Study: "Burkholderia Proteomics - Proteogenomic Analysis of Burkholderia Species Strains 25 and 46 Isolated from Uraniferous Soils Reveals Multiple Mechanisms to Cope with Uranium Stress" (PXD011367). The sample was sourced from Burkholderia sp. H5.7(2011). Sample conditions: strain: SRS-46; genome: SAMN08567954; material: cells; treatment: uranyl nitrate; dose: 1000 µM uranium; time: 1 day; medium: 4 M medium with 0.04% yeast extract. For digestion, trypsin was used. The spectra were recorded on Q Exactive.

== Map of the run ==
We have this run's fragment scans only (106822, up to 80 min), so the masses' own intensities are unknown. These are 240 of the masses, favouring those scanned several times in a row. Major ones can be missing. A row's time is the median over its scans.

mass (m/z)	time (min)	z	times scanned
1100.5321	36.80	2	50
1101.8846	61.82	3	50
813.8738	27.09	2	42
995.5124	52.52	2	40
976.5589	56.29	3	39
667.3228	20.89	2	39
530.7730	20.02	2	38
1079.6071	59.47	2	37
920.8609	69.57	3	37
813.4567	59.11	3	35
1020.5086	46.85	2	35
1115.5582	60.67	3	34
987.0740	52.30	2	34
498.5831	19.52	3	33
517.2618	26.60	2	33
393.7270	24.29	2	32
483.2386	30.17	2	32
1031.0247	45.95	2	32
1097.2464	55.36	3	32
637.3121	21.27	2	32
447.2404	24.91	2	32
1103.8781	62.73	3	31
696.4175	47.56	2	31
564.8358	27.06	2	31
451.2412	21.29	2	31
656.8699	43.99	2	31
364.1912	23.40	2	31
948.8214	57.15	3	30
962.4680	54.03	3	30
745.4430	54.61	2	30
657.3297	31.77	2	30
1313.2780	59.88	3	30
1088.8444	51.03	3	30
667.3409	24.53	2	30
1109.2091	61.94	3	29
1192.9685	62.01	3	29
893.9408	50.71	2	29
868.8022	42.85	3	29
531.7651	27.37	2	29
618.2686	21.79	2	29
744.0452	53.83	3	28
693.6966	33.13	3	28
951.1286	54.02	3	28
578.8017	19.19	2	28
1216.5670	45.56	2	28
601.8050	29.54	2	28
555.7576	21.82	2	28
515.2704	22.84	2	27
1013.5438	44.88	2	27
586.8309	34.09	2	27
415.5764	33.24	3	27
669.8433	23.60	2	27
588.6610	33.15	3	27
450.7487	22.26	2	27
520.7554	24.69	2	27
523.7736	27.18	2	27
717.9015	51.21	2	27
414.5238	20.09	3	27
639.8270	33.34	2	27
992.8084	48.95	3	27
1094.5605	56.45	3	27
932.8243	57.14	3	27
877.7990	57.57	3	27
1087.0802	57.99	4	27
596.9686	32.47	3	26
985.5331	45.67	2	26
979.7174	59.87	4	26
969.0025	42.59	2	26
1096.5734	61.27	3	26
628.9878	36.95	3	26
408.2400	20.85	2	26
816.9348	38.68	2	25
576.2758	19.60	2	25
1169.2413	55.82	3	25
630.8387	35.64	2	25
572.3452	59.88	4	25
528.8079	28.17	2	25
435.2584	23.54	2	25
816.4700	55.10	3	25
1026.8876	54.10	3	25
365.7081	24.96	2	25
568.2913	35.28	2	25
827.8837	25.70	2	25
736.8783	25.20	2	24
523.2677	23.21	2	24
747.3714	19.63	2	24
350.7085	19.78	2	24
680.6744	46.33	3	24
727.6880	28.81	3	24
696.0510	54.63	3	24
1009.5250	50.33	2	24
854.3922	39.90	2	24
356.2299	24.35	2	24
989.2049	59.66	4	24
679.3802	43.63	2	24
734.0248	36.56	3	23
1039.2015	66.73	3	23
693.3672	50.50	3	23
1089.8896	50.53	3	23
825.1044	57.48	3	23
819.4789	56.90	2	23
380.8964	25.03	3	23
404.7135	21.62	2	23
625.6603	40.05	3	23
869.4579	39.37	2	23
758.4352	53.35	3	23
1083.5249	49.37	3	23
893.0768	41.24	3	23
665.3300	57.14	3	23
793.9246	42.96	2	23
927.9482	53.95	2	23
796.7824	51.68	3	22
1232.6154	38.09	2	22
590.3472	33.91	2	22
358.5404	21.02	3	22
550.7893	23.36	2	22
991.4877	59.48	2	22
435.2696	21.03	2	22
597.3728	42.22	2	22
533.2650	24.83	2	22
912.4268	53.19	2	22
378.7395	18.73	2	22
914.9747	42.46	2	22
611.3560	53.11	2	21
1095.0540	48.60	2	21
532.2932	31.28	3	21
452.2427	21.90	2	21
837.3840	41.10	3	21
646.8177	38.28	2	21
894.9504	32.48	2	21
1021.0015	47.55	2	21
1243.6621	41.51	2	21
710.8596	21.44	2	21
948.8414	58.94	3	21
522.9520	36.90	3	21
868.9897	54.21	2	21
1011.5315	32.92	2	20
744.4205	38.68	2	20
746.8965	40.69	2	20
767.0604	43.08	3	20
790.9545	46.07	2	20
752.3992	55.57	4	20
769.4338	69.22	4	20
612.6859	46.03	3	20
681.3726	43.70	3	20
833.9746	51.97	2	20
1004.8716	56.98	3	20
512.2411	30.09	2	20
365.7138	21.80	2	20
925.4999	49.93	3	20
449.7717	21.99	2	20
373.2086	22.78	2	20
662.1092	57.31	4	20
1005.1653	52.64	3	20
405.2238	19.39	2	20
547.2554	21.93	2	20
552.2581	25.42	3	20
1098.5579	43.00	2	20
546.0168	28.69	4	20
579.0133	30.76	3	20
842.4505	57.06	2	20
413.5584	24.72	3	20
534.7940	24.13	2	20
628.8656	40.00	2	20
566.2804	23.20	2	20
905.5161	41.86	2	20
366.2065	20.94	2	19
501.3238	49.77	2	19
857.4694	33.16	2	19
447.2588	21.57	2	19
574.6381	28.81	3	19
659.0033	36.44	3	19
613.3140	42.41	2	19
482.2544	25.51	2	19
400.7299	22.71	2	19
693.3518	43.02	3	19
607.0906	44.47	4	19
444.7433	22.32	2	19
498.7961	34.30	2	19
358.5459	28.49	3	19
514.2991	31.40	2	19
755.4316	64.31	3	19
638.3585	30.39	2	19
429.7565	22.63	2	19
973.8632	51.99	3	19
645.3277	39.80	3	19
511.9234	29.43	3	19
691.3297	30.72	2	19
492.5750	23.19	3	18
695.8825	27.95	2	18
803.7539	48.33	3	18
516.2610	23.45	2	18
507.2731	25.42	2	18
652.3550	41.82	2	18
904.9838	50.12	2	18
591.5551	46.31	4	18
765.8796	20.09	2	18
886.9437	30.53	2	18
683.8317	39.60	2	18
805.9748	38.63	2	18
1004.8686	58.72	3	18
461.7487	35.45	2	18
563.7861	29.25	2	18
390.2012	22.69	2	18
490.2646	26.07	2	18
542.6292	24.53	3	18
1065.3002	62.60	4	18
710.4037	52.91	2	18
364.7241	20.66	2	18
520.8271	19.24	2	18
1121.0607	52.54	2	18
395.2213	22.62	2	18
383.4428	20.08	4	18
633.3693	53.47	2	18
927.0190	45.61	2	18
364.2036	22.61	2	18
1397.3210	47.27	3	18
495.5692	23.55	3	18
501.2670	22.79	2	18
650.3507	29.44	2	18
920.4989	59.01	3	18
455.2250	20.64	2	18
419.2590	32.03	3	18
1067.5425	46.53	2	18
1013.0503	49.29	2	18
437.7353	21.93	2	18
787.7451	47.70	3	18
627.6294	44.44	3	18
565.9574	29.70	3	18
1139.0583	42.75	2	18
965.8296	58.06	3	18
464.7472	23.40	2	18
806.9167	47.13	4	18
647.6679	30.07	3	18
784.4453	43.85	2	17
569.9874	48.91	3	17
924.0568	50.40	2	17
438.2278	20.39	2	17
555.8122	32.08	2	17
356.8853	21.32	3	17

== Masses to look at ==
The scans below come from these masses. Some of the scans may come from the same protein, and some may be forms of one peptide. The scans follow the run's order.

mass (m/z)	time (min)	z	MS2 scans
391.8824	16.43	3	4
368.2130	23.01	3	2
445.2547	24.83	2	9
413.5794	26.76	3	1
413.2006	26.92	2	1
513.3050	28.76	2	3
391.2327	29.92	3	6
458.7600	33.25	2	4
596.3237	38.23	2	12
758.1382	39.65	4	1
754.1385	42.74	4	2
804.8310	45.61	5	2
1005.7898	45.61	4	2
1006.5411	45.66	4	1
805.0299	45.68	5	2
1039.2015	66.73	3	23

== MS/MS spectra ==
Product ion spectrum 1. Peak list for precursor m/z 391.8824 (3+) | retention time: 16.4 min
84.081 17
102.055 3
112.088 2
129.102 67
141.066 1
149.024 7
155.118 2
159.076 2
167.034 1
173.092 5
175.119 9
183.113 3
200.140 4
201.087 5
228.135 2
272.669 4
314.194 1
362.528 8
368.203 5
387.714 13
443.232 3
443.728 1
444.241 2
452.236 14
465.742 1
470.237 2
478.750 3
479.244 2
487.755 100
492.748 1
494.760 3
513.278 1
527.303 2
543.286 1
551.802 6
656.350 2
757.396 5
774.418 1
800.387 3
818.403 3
Identified fragments:
  175.119 y1
  272.669 y4++
  774.418 y6
  387.714 y6++
  452.236 y7++
  487.755 y8++
  551.802 y9++
  368.203 y9+++
  200.140 b2
  314.194 y2-NH3
  527.303 y4-NH3
  656.350 y5-NH3
  757.396 y6-NH3
  443.232 y7-H2O++
  478.750 y8-H2O++
  479.244 y8-NH3++
  543.286 y9-NH3++
  183.113 b2-NH3
  173.092 int(AE-CO)
  201.087 int(AE)
  84.081 imm. K-NH3
  102.055 imm. E
  112.088 imm. R-NH3
Possible sequences: {"AKAETENVRR": "99%"}
From: Protein GrpE (grpE, A0A1R1J432, Burkholderia ubonensis)

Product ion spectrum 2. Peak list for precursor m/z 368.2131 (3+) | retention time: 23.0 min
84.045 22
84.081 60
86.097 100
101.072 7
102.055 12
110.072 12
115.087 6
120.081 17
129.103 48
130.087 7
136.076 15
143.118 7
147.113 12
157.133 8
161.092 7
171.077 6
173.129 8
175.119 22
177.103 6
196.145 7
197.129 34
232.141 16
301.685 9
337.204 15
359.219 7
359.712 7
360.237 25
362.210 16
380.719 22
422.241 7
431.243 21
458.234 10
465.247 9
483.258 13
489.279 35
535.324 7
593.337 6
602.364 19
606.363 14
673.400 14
Identified fragments:
  175.119 y1
  232.141 y2
  360.237 y3
  489.279 y4
  602.364 y5
  301.685 y5++
  673.400 y6
  337.204 y6++
  380.719 y7++
  431.243 y8++
  422.241 y8-H2O++
  483.258 b5-H2O
  101.072 a1
  362.210 parent-H2O+++
  84.045 imm. E-H2O
  84.081 imm. K-NH3
  86.097 imm. L/I
  102.055 imm. E
Possible sequences: {"QLTSALEKGR": "99%"}
From: Protein GrpE (grpE, A0A1R1J432, Burkholderia ubonensis)

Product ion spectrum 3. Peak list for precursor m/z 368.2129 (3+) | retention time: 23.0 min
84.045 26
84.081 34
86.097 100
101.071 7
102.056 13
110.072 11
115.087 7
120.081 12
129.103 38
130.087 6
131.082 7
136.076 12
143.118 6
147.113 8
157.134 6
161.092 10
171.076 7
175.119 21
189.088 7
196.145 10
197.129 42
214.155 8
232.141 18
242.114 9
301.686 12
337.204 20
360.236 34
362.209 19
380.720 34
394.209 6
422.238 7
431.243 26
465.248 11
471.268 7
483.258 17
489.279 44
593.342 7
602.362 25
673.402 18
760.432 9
Same precursor as scan 2 and at about the same time. Recurring here: that scan's y3, y4, y5, y5++, y6, y6++, y7++ and y8++.
Identified fragments:
  175.119 y1
  232.141 y2
  360.236 y3
  489.279 y4
  602.362 y5
  301.686 y5++
  673.402 y6
  337.204 y6++
  760.432 y7
  380.720 y7++
  431.243 y8++
  471.268 y4-H2O
  422.238 y8-H2O++
  483.258 b5-H2O
  101.071 a1
  214.155 a2
  362.209 parent-H2O+++
  161.092 int(TS-CO)
  171.076 int(TS-H2O)
  189.088 int(TS)
  84.045 imm. E-H2O
  84.081 imm. K-NH3
  86.097 imm. L/I
  102.056 imm. E
Possible sequences: {"QLTSALEKGR": "99%"}
From: Protein GrpE (grpE, A0A1R1J432, Burkholderia ubonensis)

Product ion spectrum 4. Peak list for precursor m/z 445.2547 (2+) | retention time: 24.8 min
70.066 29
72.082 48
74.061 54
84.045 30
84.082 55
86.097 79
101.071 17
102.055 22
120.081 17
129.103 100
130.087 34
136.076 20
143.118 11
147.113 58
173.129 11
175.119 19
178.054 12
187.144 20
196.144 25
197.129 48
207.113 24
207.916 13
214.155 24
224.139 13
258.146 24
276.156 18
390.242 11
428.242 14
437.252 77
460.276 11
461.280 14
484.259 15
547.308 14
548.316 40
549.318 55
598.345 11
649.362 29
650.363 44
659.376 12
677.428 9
Relative to scan 3, this peptide measures about 213.12 Da lighter. Shifted by that mass: that scan's y3 to 147.113 (y1 here), y4 to 276.156 (y2 here), y6 to 460.276 (y4 here), y7 to 547.308 (y5 here).
Identified fragments:
  147.113 y1
  276.156 y2
  460.276 y4
  547.308 y5
  129.103 y1-H2O
  130.087 y1-NH3
  258.146 y2-H2O
  224.139 b2-H2O
  101.071 a1
  214.155 a2
  74.061 imm. T
  84.045 imm. E-H2O
  84.082 imm. K-NH3
  86.097 imm. L/I
  102.055 imm. E
Possible sequences: {"QLTSALEK": "99%"}
From: Protein GrpE (grpE, A0A1R1J432, Burkholderia ubonensis)

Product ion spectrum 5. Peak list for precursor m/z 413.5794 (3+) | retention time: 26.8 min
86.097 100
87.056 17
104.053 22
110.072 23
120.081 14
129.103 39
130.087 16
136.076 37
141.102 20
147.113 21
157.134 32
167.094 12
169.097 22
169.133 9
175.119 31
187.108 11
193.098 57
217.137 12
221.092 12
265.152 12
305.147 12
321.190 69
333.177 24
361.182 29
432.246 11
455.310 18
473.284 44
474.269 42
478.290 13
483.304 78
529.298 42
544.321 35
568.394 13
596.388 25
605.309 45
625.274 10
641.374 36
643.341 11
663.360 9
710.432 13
Identified fragments:
  147.113 y1
  333.177 y3
  167.094 y3++
  432.246 y4
  529.298 y5
  265.152 y5++
  643.341 y6
  483.304 b5
  596.388 b6
  710.432 b7
  129.103 y1-H2O
  130.087 y1-NH3
  473.284 b10-H2O++
  455.310 a5
  568.394 a6
  86.097 imm. L/I
  87.056 imm. N
Possible sequences: {"GRVVAINPVGEK": "99%"}
From: Protein GrpE (grpE, A0A1R1J432, Burkholderia ubonensis)

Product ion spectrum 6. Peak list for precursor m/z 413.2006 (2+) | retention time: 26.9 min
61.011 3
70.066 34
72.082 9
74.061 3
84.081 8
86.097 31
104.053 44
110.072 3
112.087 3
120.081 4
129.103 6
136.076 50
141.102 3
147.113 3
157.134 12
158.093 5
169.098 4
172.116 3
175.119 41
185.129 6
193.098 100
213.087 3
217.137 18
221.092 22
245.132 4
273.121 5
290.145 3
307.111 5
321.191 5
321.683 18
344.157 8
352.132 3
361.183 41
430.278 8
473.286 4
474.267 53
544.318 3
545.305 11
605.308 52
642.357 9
Identified fragments:
  175.119 y1
  290.145 y2
  361.183 y3
  474.267 y4
  605.308 y5
  221.092 b2
  352.132 b3
  158.093 y1-NH3
  273.121 y2-NH3
  344.157 y3-NH3
  193.098 a2
  157.134 int(IA-CO)
  185.129 int(IA)
  217.137 int(MI-CO)
  245.132 int(MI)
  86.097 imm. L/I
  104.053 imm. M
  112.087 imm. R-NH3
  136.076 imm. Y
Possible sequences: {"GYMIADR": "99%"}
From: a variant or close relative of Protein GrpE (grpE, A0A1R1J432, Burkholderia ubonensis)

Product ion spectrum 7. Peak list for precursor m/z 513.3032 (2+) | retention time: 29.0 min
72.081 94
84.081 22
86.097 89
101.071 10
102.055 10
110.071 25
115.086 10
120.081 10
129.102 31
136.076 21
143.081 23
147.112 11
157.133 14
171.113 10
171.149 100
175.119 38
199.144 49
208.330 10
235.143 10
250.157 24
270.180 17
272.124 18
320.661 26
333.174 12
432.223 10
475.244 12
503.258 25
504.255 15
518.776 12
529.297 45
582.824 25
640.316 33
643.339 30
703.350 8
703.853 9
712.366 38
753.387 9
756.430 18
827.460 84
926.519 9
Compared with scan 5, this peptide measures about 213.12 Da lighter. Recurring here: scan 5's y1, y3, y5 and y6. Shifted by that mass: scan 5's b5 to 270.180 (b3 here).
Identified fragments:
  147.112 y1
  333.174 y3
  529.297 y5
  643.339 y6
  756.430 y7
  827.460 y8
  199.144 b2
  270.180 b3
  129.102 y1-H2O
  171.149 a2
  171.113 int(VA)
  72.081 imm. V
  84.081 imm. K-NH3
  86.097 imm. L/I
  102.055 imm. E
Possible sequences: {"VVAINPVGEK": "99%"}
From: Protein GrpE (grpE, A0A1R1J432, Burkholderia ubonensis)

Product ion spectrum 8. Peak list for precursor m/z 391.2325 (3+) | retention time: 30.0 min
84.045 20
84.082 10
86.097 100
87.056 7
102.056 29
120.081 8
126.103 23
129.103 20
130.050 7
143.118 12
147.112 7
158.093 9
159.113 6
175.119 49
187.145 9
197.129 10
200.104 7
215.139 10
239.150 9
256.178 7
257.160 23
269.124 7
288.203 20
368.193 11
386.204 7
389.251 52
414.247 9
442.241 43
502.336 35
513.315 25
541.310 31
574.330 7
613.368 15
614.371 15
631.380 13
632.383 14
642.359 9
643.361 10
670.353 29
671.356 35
Identified fragments:
  175.119 y1
  288.203 y2
  389.251 y3
  502.336 y4
  631.380 y5
  256.178 b2
  442.241 b4
  541.310 b5
  670.353 b6
  158.093 y1-NH3
  613.368 y5-H2O
  239.150 b2-NH3
  120.081 b2-NH3++
  368.193 b3-NH3
  414.247 a4
  513.315 a5
  642.359 a6
  187.145 int(LT-CO)
  197.129 int(LT-H2O)
  215.139 int(LT)
  84.045 imm. E-H2O
  86.097 imm. L/I
  102.056 imm. E
Possible sequences: {"VREGVELTLR": "99%"}
From: Protein GrpE (grpE, A0A1R1J432, Burkholderia ubonensis)

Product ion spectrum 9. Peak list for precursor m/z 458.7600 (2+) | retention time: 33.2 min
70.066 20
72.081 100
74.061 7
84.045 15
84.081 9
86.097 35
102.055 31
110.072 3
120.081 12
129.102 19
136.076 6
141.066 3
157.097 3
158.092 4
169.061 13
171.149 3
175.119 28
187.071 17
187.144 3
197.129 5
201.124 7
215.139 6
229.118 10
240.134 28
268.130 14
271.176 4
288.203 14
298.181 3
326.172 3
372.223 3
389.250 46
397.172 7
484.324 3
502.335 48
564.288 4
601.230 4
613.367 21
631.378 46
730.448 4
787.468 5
Compared with scan 8, the neutral mass is about 255.17 Da lighter. Shared peaks include that scan's y1, y2, y3, y4 and y5. Moved by the same mass: scan 8's b4 to 187.071 (b2 here).
Identified fragments:
  175.119 y1
  288.203 y2
  389.250 y3
  502.335 y4
  631.378 y5
  730.448 y6
  787.468 y7
  187.071 b2
  158.092 y1-NH3
  271.176 y2-NH3
  372.223 y3-NH3
  484.324 y4-H2O
  613.367 y5-H2O
  169.061 b2-H2O
  268.130 b3-H2O
  397.172 b4-H2O
  102.055 a1
  129.102 int(GV-CO)
  157.097 int(GV)
  187.144 int(LT-CO)
  197.129 int(LT-H2O)
  201.124 int(VE-CO)
  215.139 int(LT)
  229.118 int(VE)
  72.081 imm. V
  74.061 imm. T
  84.045 imm. E-H2O
  86.097 imm. L/I
Possible sequences: {"EGVELTLR": "99%"}
From: Protein GrpE (grpE, A0A1R1J432, Burkholderia ubonensis)

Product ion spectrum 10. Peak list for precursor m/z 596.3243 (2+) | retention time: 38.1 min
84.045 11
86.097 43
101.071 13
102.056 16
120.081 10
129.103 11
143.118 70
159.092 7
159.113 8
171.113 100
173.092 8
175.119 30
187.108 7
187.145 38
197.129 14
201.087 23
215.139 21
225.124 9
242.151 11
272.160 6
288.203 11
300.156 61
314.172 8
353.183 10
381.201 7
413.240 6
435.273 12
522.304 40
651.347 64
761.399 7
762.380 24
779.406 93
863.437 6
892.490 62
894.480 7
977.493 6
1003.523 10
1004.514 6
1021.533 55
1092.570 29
Identified fragments:
  175.119 y1
  288.203 y2
  435.273 y3
  522.304 y4
  651.347 y5
  779.406 y6
  892.490 y7
  1021.533 y8
  1092.570 y9
  171.113 b2
  300.156 b3
  413.240 b4
  761.399 y6-H2O
  762.380 y6-NH3
  381.201 y6-H2O++
  1003.523 y8-H2O
  1004.514 y8-NH3
  143.118 a2
  272.160 a3
  173.092 int(AE-CO)
  201.087 int(AE)
  242.151 int(LQ)
  314.172 int(AEL)
  84.045 imm. E-H2O
  86.097 imm. L/I
  101.071 imm. Q
  102.056 imm. E
  120.081 imm. F
Possible sequences: {"VAELQESFLR": "99%"}
From: Protein GrpE (grpE, A0A1R1J432, Burkholderia ubonensis)

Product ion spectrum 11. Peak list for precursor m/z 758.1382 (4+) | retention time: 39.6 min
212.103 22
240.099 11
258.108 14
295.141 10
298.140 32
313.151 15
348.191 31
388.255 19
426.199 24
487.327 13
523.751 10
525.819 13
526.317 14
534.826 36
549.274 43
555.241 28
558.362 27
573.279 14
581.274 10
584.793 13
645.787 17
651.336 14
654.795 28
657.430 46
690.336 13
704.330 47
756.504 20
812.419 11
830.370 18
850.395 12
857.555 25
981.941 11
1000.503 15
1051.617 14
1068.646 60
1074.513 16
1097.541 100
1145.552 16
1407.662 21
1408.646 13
Identified fragments:
  388.255 y3
  487.327 y4
  558.362 y5
  657.430 y6
  756.504 y7
  857.555 y8
  1068.646 y10
  534.826 y10++
  1074.513 b9
  581.274 b10++
  654.795 b11++
  1407.662 b12
  704.330 b12++
  1051.617 y10-NH3
  525.819 y10-H2O++
  526.317 y10-NH3++
  645.787 b11-H2O++
  212.103 int(PN)
  240.099 int(EQ-H2O)
  258.108 int(EQ)
  295.141 int(PNT-H2O)
  298.140 int(PAE)
  313.151 int(PNT)
  426.199 int(PAEQ)
  555.241 int(PAEQE)
Possible sequences: {"FDPHQHQAISM(+15.99)VPAEQEPNTVVAVLQK": "90%"}
From: Protein GrpE (grpE, A0A1R1J432, Burkholderia ubonensis)

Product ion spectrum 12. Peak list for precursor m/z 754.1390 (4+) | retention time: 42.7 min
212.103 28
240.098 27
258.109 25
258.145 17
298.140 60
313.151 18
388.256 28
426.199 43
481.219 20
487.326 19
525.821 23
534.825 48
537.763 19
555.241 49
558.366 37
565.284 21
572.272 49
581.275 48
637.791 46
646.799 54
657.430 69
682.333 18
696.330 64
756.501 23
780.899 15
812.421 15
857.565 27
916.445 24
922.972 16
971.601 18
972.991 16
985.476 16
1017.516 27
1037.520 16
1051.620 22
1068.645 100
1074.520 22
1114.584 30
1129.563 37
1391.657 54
Relative to scan 11, this peptide measures about 16.00 Da lighter. Shared peaks include that scan's b10++, y3, y4, y5, y6, y7, y10 and y10++. Moved by the same mass, divided by the ion's charge: that scan's b11++ to 646.799, b12 to 1391.657, b12++ to 696.330.
Identified fragments:
  388.256 y3
  487.326 y4
  558.366 y5
  657.430 y6
  756.501 y7
  971.601 y9
  1068.645 y10
  534.825 y10++
  481.219 b8++
  1074.520 b9
  537.763 b9++
  581.275 b10++
  646.799 b11++
  1391.657 b12
  696.330 b12++
  258.145 y2-NH3
  1051.620 y10-NH3
  525.821 y10-H2O++
  572.272 b10-H2O++
  637.791 b11-H2O++
  212.103 int(PN)
  240.098 int(EQ-H2O)
  258.109 int(EQ)
  298.140 int(PAE)
  313.151 int(PNT)
  426.199 int(PAEQ)
  555.241 int(PAEQE)
Possible sequences: {"FDPHQHQAISMVPAEQEPNTVVAVLQK": "90%"}
From: Protein GrpE (grpE, A0A1R1J432, Burkholderia ubonensis)

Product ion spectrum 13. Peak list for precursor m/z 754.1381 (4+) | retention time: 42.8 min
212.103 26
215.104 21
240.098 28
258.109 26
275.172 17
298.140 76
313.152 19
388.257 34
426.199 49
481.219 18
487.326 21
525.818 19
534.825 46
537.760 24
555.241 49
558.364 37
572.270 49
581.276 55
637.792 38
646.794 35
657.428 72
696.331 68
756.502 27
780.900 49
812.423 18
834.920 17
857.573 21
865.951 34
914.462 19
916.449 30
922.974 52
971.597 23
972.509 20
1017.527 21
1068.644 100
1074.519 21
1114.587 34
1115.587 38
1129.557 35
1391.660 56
The same precursor as scan 12 and at about the same time. Shared peaks include scan 12's y3, y4, y5, y6, y7, y9, y10 and y10++.
Identified fragments:
  275.172 y2
  388.257 y3
  487.326 y4
  558.364 y5
  657.428 y6
  756.502 y7
  971.597 y9
  1068.644 y10
  534.825 y10++
  481.219 b8++
  1074.519 b9
  537.760 b9++
  581.276 b10++
  646.794 b11++
  1391.660 b12
  696.331 b12++
  525.818 y10-H2O++
  572.270 b10-H2O++
  637.792 b11-H2O++
  212.103 int(PN)
  240.098 int(EQ-H2O)
  258.109 int(EQ)
  298.140 int(PAE)
  313.152 int(PNT)
  426.199 int(PAEQ)
  555.241 int(PAEQE)
Possible sequences: {"FDPHQHQAISMVPAEQEPNTVVAVLQK": "99%"}
From: Protein GrpE (grpE, A0A1R1J432, Burkholderia ubonensis)

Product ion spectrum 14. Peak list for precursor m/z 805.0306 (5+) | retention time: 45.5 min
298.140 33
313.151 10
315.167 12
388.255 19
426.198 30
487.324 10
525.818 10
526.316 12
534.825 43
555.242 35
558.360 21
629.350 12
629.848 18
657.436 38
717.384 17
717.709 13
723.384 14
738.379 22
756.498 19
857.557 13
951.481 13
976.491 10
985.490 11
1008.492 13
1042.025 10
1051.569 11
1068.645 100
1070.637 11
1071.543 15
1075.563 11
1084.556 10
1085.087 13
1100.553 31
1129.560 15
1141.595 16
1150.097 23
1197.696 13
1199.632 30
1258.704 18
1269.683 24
Identified fragments:
  388.255 y3
  487.324 y4
  558.360 y5
  657.436 y6
  756.498 y7
  857.557 y8
  1068.645 y10
  534.825 y10++
  1197.696 y11
  1269.683 b12
  525.818 y10-H2O++
  526.316 y10-NH3++
  1141.595 b21-H2O++
  298.140 int(PAE)
  313.151 int(PNT)
  315.167 int(GEK)
  426.198 int(PAEQ)
  555.242 int(PAEQE)
Possible sequences: {"VVAINPVGEKFDPHLHQAISM(+15.99)VPAEQEPNTVVAVLQK": "55%", "VVAINPVGEKFDPHQHQAISMVPAEQEPNTVVAVLQK as its M+1 isotope": "30%"}
The fragments do not clearly separate these candidates.
From: a variant or close relative of Protein GrpE (grpE, A0A1R1J432, Burkholderia ubonensis), if the peptide is right

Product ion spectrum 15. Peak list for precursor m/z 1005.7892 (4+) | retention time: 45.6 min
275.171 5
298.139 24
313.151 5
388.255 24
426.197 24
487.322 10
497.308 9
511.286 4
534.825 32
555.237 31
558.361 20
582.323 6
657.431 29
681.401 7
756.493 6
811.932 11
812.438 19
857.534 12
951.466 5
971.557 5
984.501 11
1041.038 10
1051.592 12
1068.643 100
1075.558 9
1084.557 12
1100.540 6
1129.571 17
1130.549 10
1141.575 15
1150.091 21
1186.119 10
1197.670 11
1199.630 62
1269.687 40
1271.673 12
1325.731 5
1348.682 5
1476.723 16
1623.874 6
Against scan 12, this peptide measures about 1006.60 Da heavier. Shared peaks include scan 12's y3, y4, y5, y6, y7, y10 and y10++. Moved by the same mass, divided by the ion's charge: that scan's b8++ to 984.501 (b18++ here), b10++ to 1084.557 (b20++ here), b11++ to 1150.091 (b21++ here), b12++ to 1199.630 (b22++ here).
Identified fragments:
  275.171 y2
  388.255 y3
  487.322 y4
  558.361 y5
  657.431 y6
  756.493 y7
  857.534 y8
  1068.643 y10
  534.825 y10++
  1197.670 y11
  1325.731 y12
  811.932 y15++
  497.308 b5
  1269.687 b12
  984.501 b18++
  1041.038 b19++
  1084.557 b20++
  1150.091 b21++
  1199.630 b22++
  1476.723 b27++
  1186.119 y22-H2O++
  1075.558 b20-H2O++
  1141.575 b21-NH3++
  298.139 int(PAE)
  313.151 int(PNT)
  426.197 int(PAEQ)
  511.286 int(PVGEK)
  555.237 int(PAEQE)
  582.323 int(PNTVVA)
  812.438 y15++ 13C
Possible sequences: {"VVAINPVGEKFDPHQHQAISMVPAEQEPNTVVAVLQK": "90%"}
From: Protein GrpE (grpE, A0A1R1J432, Burkholderia ubonensis)

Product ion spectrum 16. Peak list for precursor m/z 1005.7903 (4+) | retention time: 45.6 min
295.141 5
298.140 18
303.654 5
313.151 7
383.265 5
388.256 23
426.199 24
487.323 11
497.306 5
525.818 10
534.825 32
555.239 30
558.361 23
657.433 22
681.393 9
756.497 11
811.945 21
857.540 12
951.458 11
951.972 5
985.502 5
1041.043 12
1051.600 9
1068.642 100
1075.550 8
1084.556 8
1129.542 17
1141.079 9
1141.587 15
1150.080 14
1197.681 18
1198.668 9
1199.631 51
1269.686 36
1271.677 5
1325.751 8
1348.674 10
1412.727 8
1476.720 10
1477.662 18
The same precursor as scan 15 and at about the same time. Recurring here: that scan's y6, y7, y8, y10, y10++, y11, y12 and y15++.
Identified fragments:
  388.256 y3
  487.323 y4
  558.361 y5
  657.433 y6
  756.497 y7
  857.540 y8
  1068.642 y10
  534.825 y10++
  1197.681 y11
  1325.751 y12
  811.945 y15++
  383.265 b4
  497.306 b5
  1269.686 b12
  1041.043 b19++
  1084.556 b20++
  1150.080 b21++
  1199.631 b22++
  1476.720 b27++
  1051.600 y10-NH3
  525.818 y10-H2O++
  1075.550 b20-H2O++
  1141.079 b21-H2O++
  1141.587 b21-NH3++
  295.141 int(PNT-H2O)
  298.140 int(PAE)
  313.151 int(PNT)
  426.199 int(PAEQ)
  555.239 int(PAEQE)
Possible sequences: {"VVAINPVGEKFDPHQHQAISMVPAEQEPNTVVAVLQK": "90%"}
From: Protein GrpE (grpE, A0A1R1J432, Burkholderia ubonensis)

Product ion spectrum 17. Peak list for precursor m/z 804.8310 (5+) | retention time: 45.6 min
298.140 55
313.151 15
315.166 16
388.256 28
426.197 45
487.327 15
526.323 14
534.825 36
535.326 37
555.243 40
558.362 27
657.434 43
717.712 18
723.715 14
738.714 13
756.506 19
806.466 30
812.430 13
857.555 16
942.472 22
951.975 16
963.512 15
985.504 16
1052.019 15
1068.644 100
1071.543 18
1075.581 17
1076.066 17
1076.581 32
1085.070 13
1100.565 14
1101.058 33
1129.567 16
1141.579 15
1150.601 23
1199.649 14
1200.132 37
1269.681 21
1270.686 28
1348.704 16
The same neutral mass as scan 15, at another charge and at about the same time. Recurring here: that scan's b12, y3, y4, y5, y6, y7, y10 and y10++.
Identified fragments:
  388.256 y3
  487.327 y4
  558.362 y5
  657.434 y6
  756.506 y7
  857.555 y8
  1068.644 y10
  534.825 y10++
  1269.681 b12
  1348.704 b13-H2O
  1075.581 b20-H2O++
  1076.066 b20-NH3++
  1141.579 b21-NH3++
  298.140 int(PAE)
  313.151 int(PNT)
  315.166 int(GEK)
  426.197 int(PAEQ)
  555.243 int(PAEQE)
  535.326 y10++ 13C
  1270.686 b12 13C
Possible sequences: {"VVAINPVGEKFDPHQHQAISMVPAEQEPNTVVAVLQK": "60%"}
From: Protein GrpE (grpE, A0A1R1J432, Burkholderia ubonensis), if the peptide is right

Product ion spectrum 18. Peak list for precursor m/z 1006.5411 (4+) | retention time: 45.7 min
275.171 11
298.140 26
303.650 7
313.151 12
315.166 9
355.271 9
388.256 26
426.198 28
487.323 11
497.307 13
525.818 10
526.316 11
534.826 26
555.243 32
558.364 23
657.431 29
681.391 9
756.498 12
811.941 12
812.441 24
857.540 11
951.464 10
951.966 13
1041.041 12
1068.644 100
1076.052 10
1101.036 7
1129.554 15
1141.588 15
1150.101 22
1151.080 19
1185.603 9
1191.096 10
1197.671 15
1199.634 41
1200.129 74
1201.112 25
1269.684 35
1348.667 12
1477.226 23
Identified fragments:
  275.171 y2
  388.256 y3
  487.323 y4
  558.364 y5
  657.431 y6
  756.498 y7
  857.540 y8
  1068.644 y10
  534.826 y10++
  1197.671 y11
  811.941 y15++
  497.307 b5
  1269.684 b12
  1200.129 b22++
  525.818 y10-H2O++
  526.316 y10-NH3++
  1141.588 b21-H2O++
  298.140 int(PAE)
  313.151 int(PNT)
  315.166 int(GEK)
  426.198 int(PAEQ)
  555.243 int(PAEQE)
  812.441 y15++ 13C
Possible sequences: {"VVAINPVGEKFDPHLHQAISM(+15.99)VPAEQEPNTVVAVLQK as its M+2 isotope": "70%", "VVAINPVGEKFDPH(+15.99)LHQAISMVPAEQEPNTVVAVLQK as its M+2 isotope": "5%", "VVAINPVGEKFDPHLH(+15.99)QAISMVPAEQEPNTVVAVLQK as its M+2 isotope": "5%", "VVAINPVGEKFDP(+15.99)HLHQAISMVPAEQEPNTVVAVLQK as its M+2 isotope": "5%"}
Too few site-determining ions to place the modification firmly.
From: a variant or close relative of Protein GrpE (grpE, A0A1R1J432, Burkholderia ubonensis)

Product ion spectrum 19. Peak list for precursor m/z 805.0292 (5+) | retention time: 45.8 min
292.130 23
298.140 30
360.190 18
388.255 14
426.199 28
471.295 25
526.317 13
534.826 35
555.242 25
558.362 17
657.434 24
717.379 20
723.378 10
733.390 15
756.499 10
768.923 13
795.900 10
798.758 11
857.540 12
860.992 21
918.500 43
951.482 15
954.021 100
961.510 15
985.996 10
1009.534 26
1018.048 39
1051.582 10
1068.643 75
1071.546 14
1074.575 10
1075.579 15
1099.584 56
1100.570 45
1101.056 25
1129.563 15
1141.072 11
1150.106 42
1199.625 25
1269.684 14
Identified fragments:
  388.255 y3
  558.362 y5
  657.434 y6
  756.499 y7
  857.540 y8
  1068.643 y10
  534.826 y10++
  1269.684 b12
  723.378 b20+++
  1199.625 b22++
  526.317 y10-NH3++
  961.510 y18-H2O++
  1018.048 y19-H2O++
  1141.072 b21-H2O++
  298.140 int(PAE)
  426.199 int(PAEQ)
  555.242 int(PAEQE)
Possible sequences: {"VVAINPVGEKFDPHQHQAISMVPAEQEPNTVVAVLQK as its M+1 isotope": "55%", "VVAINPVGEKFDPHLHQAISM(+15.99)VPAEQEPNTVVAVLQK": "35%"}
The fragments do not clearly separate these candidates.
From: Protein GrpE (grpE, A0A1R1J432, Burkholderia ubonensis), if the peptide is right

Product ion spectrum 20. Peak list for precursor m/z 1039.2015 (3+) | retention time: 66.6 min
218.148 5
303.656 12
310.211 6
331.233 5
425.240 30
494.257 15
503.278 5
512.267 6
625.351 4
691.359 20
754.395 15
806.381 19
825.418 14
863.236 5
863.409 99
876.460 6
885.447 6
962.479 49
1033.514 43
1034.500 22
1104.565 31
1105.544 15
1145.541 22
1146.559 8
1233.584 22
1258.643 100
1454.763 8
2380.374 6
Identified fragments:
  218.148 y2
  331.233 y3
  503.278 y5
  691.359 y7
  806.381 y8
  863.409 y9
  962.479 y10
  1033.514 y11
  1104.565 y12
  1233.584 y13
  1145.541 b10
  1258.643 b11
  1454.763 b13
  885.447 b16++
  876.460 b16-H2O++
  310.211 int(LPV)
  425.240 int(PVLD)
  512.267 int(PVLDS)
  625.351 int(PVLDSL)
Possible sequences: {"FAIESFAEHLLPVLDSLEAAVGDTSGDLAK": "90%"}
From: Protein GrpE (grpE, A0A1R1J432, Burkholderia ubonensis)

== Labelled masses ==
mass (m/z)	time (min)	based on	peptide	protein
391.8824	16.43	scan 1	AKAETENVRR	grpE
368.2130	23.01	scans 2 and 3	QLTSALEKGR	grpE
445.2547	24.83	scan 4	QLTSALEK	grpE
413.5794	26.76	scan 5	GRVVAINPVGEK	grpE
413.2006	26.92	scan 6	GYMIADR	a variant or close relative of grpE
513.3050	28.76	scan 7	VVAINPVGEK	grpE
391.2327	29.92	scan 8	VREGVELTLR	grpE
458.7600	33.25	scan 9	EGVELTLR	grpE
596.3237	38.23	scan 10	VAELQESFLR	grpE
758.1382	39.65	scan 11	FDPHQHQAISM(+15.99)VPAEQEPNTVVAVLQK	grpE
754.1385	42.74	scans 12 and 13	FDPHQHQAISMVPAEQEPNTVVAVLQK	grpE
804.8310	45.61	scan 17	VVAINPVGEKFDPHQHQAISMVPAEQEPNTVVAVLQK (uncertain)	grpE, if the peptide is right
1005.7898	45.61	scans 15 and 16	VVAINPVGEKFDPHQHQAISMVPAEQEPNTVVAVLQK	grpE
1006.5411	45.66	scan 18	VVAINPVGEKFDPHLHQAISM(+15.99)VPAEQEPNTVVAVLQK as its M+2 isotope (site uncertain)	a variant or close relative of grpE
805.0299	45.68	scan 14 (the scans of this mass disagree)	VVAINPVGEKFDPHLHQAISM(+15.99)VPAEQEPNTVVAVLQK (uncertain)	a variant or close relative of grpE, if the peptide is right
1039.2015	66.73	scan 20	FAIESFAEHLLPVLDSLEAAVGDTSGDLAK	grpE

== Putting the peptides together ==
- Scans 1, 2, 3, 4, 5, 6, 7, 8, 9, 10, 11, 12, 13, 15, 16, 18 and 20: 13 peptides of Protein GrpE (grpE, A0A1R1J432, Burkholderia ubonensis) or of its close relatives. Scans 14, 17 and 19 may belong here too.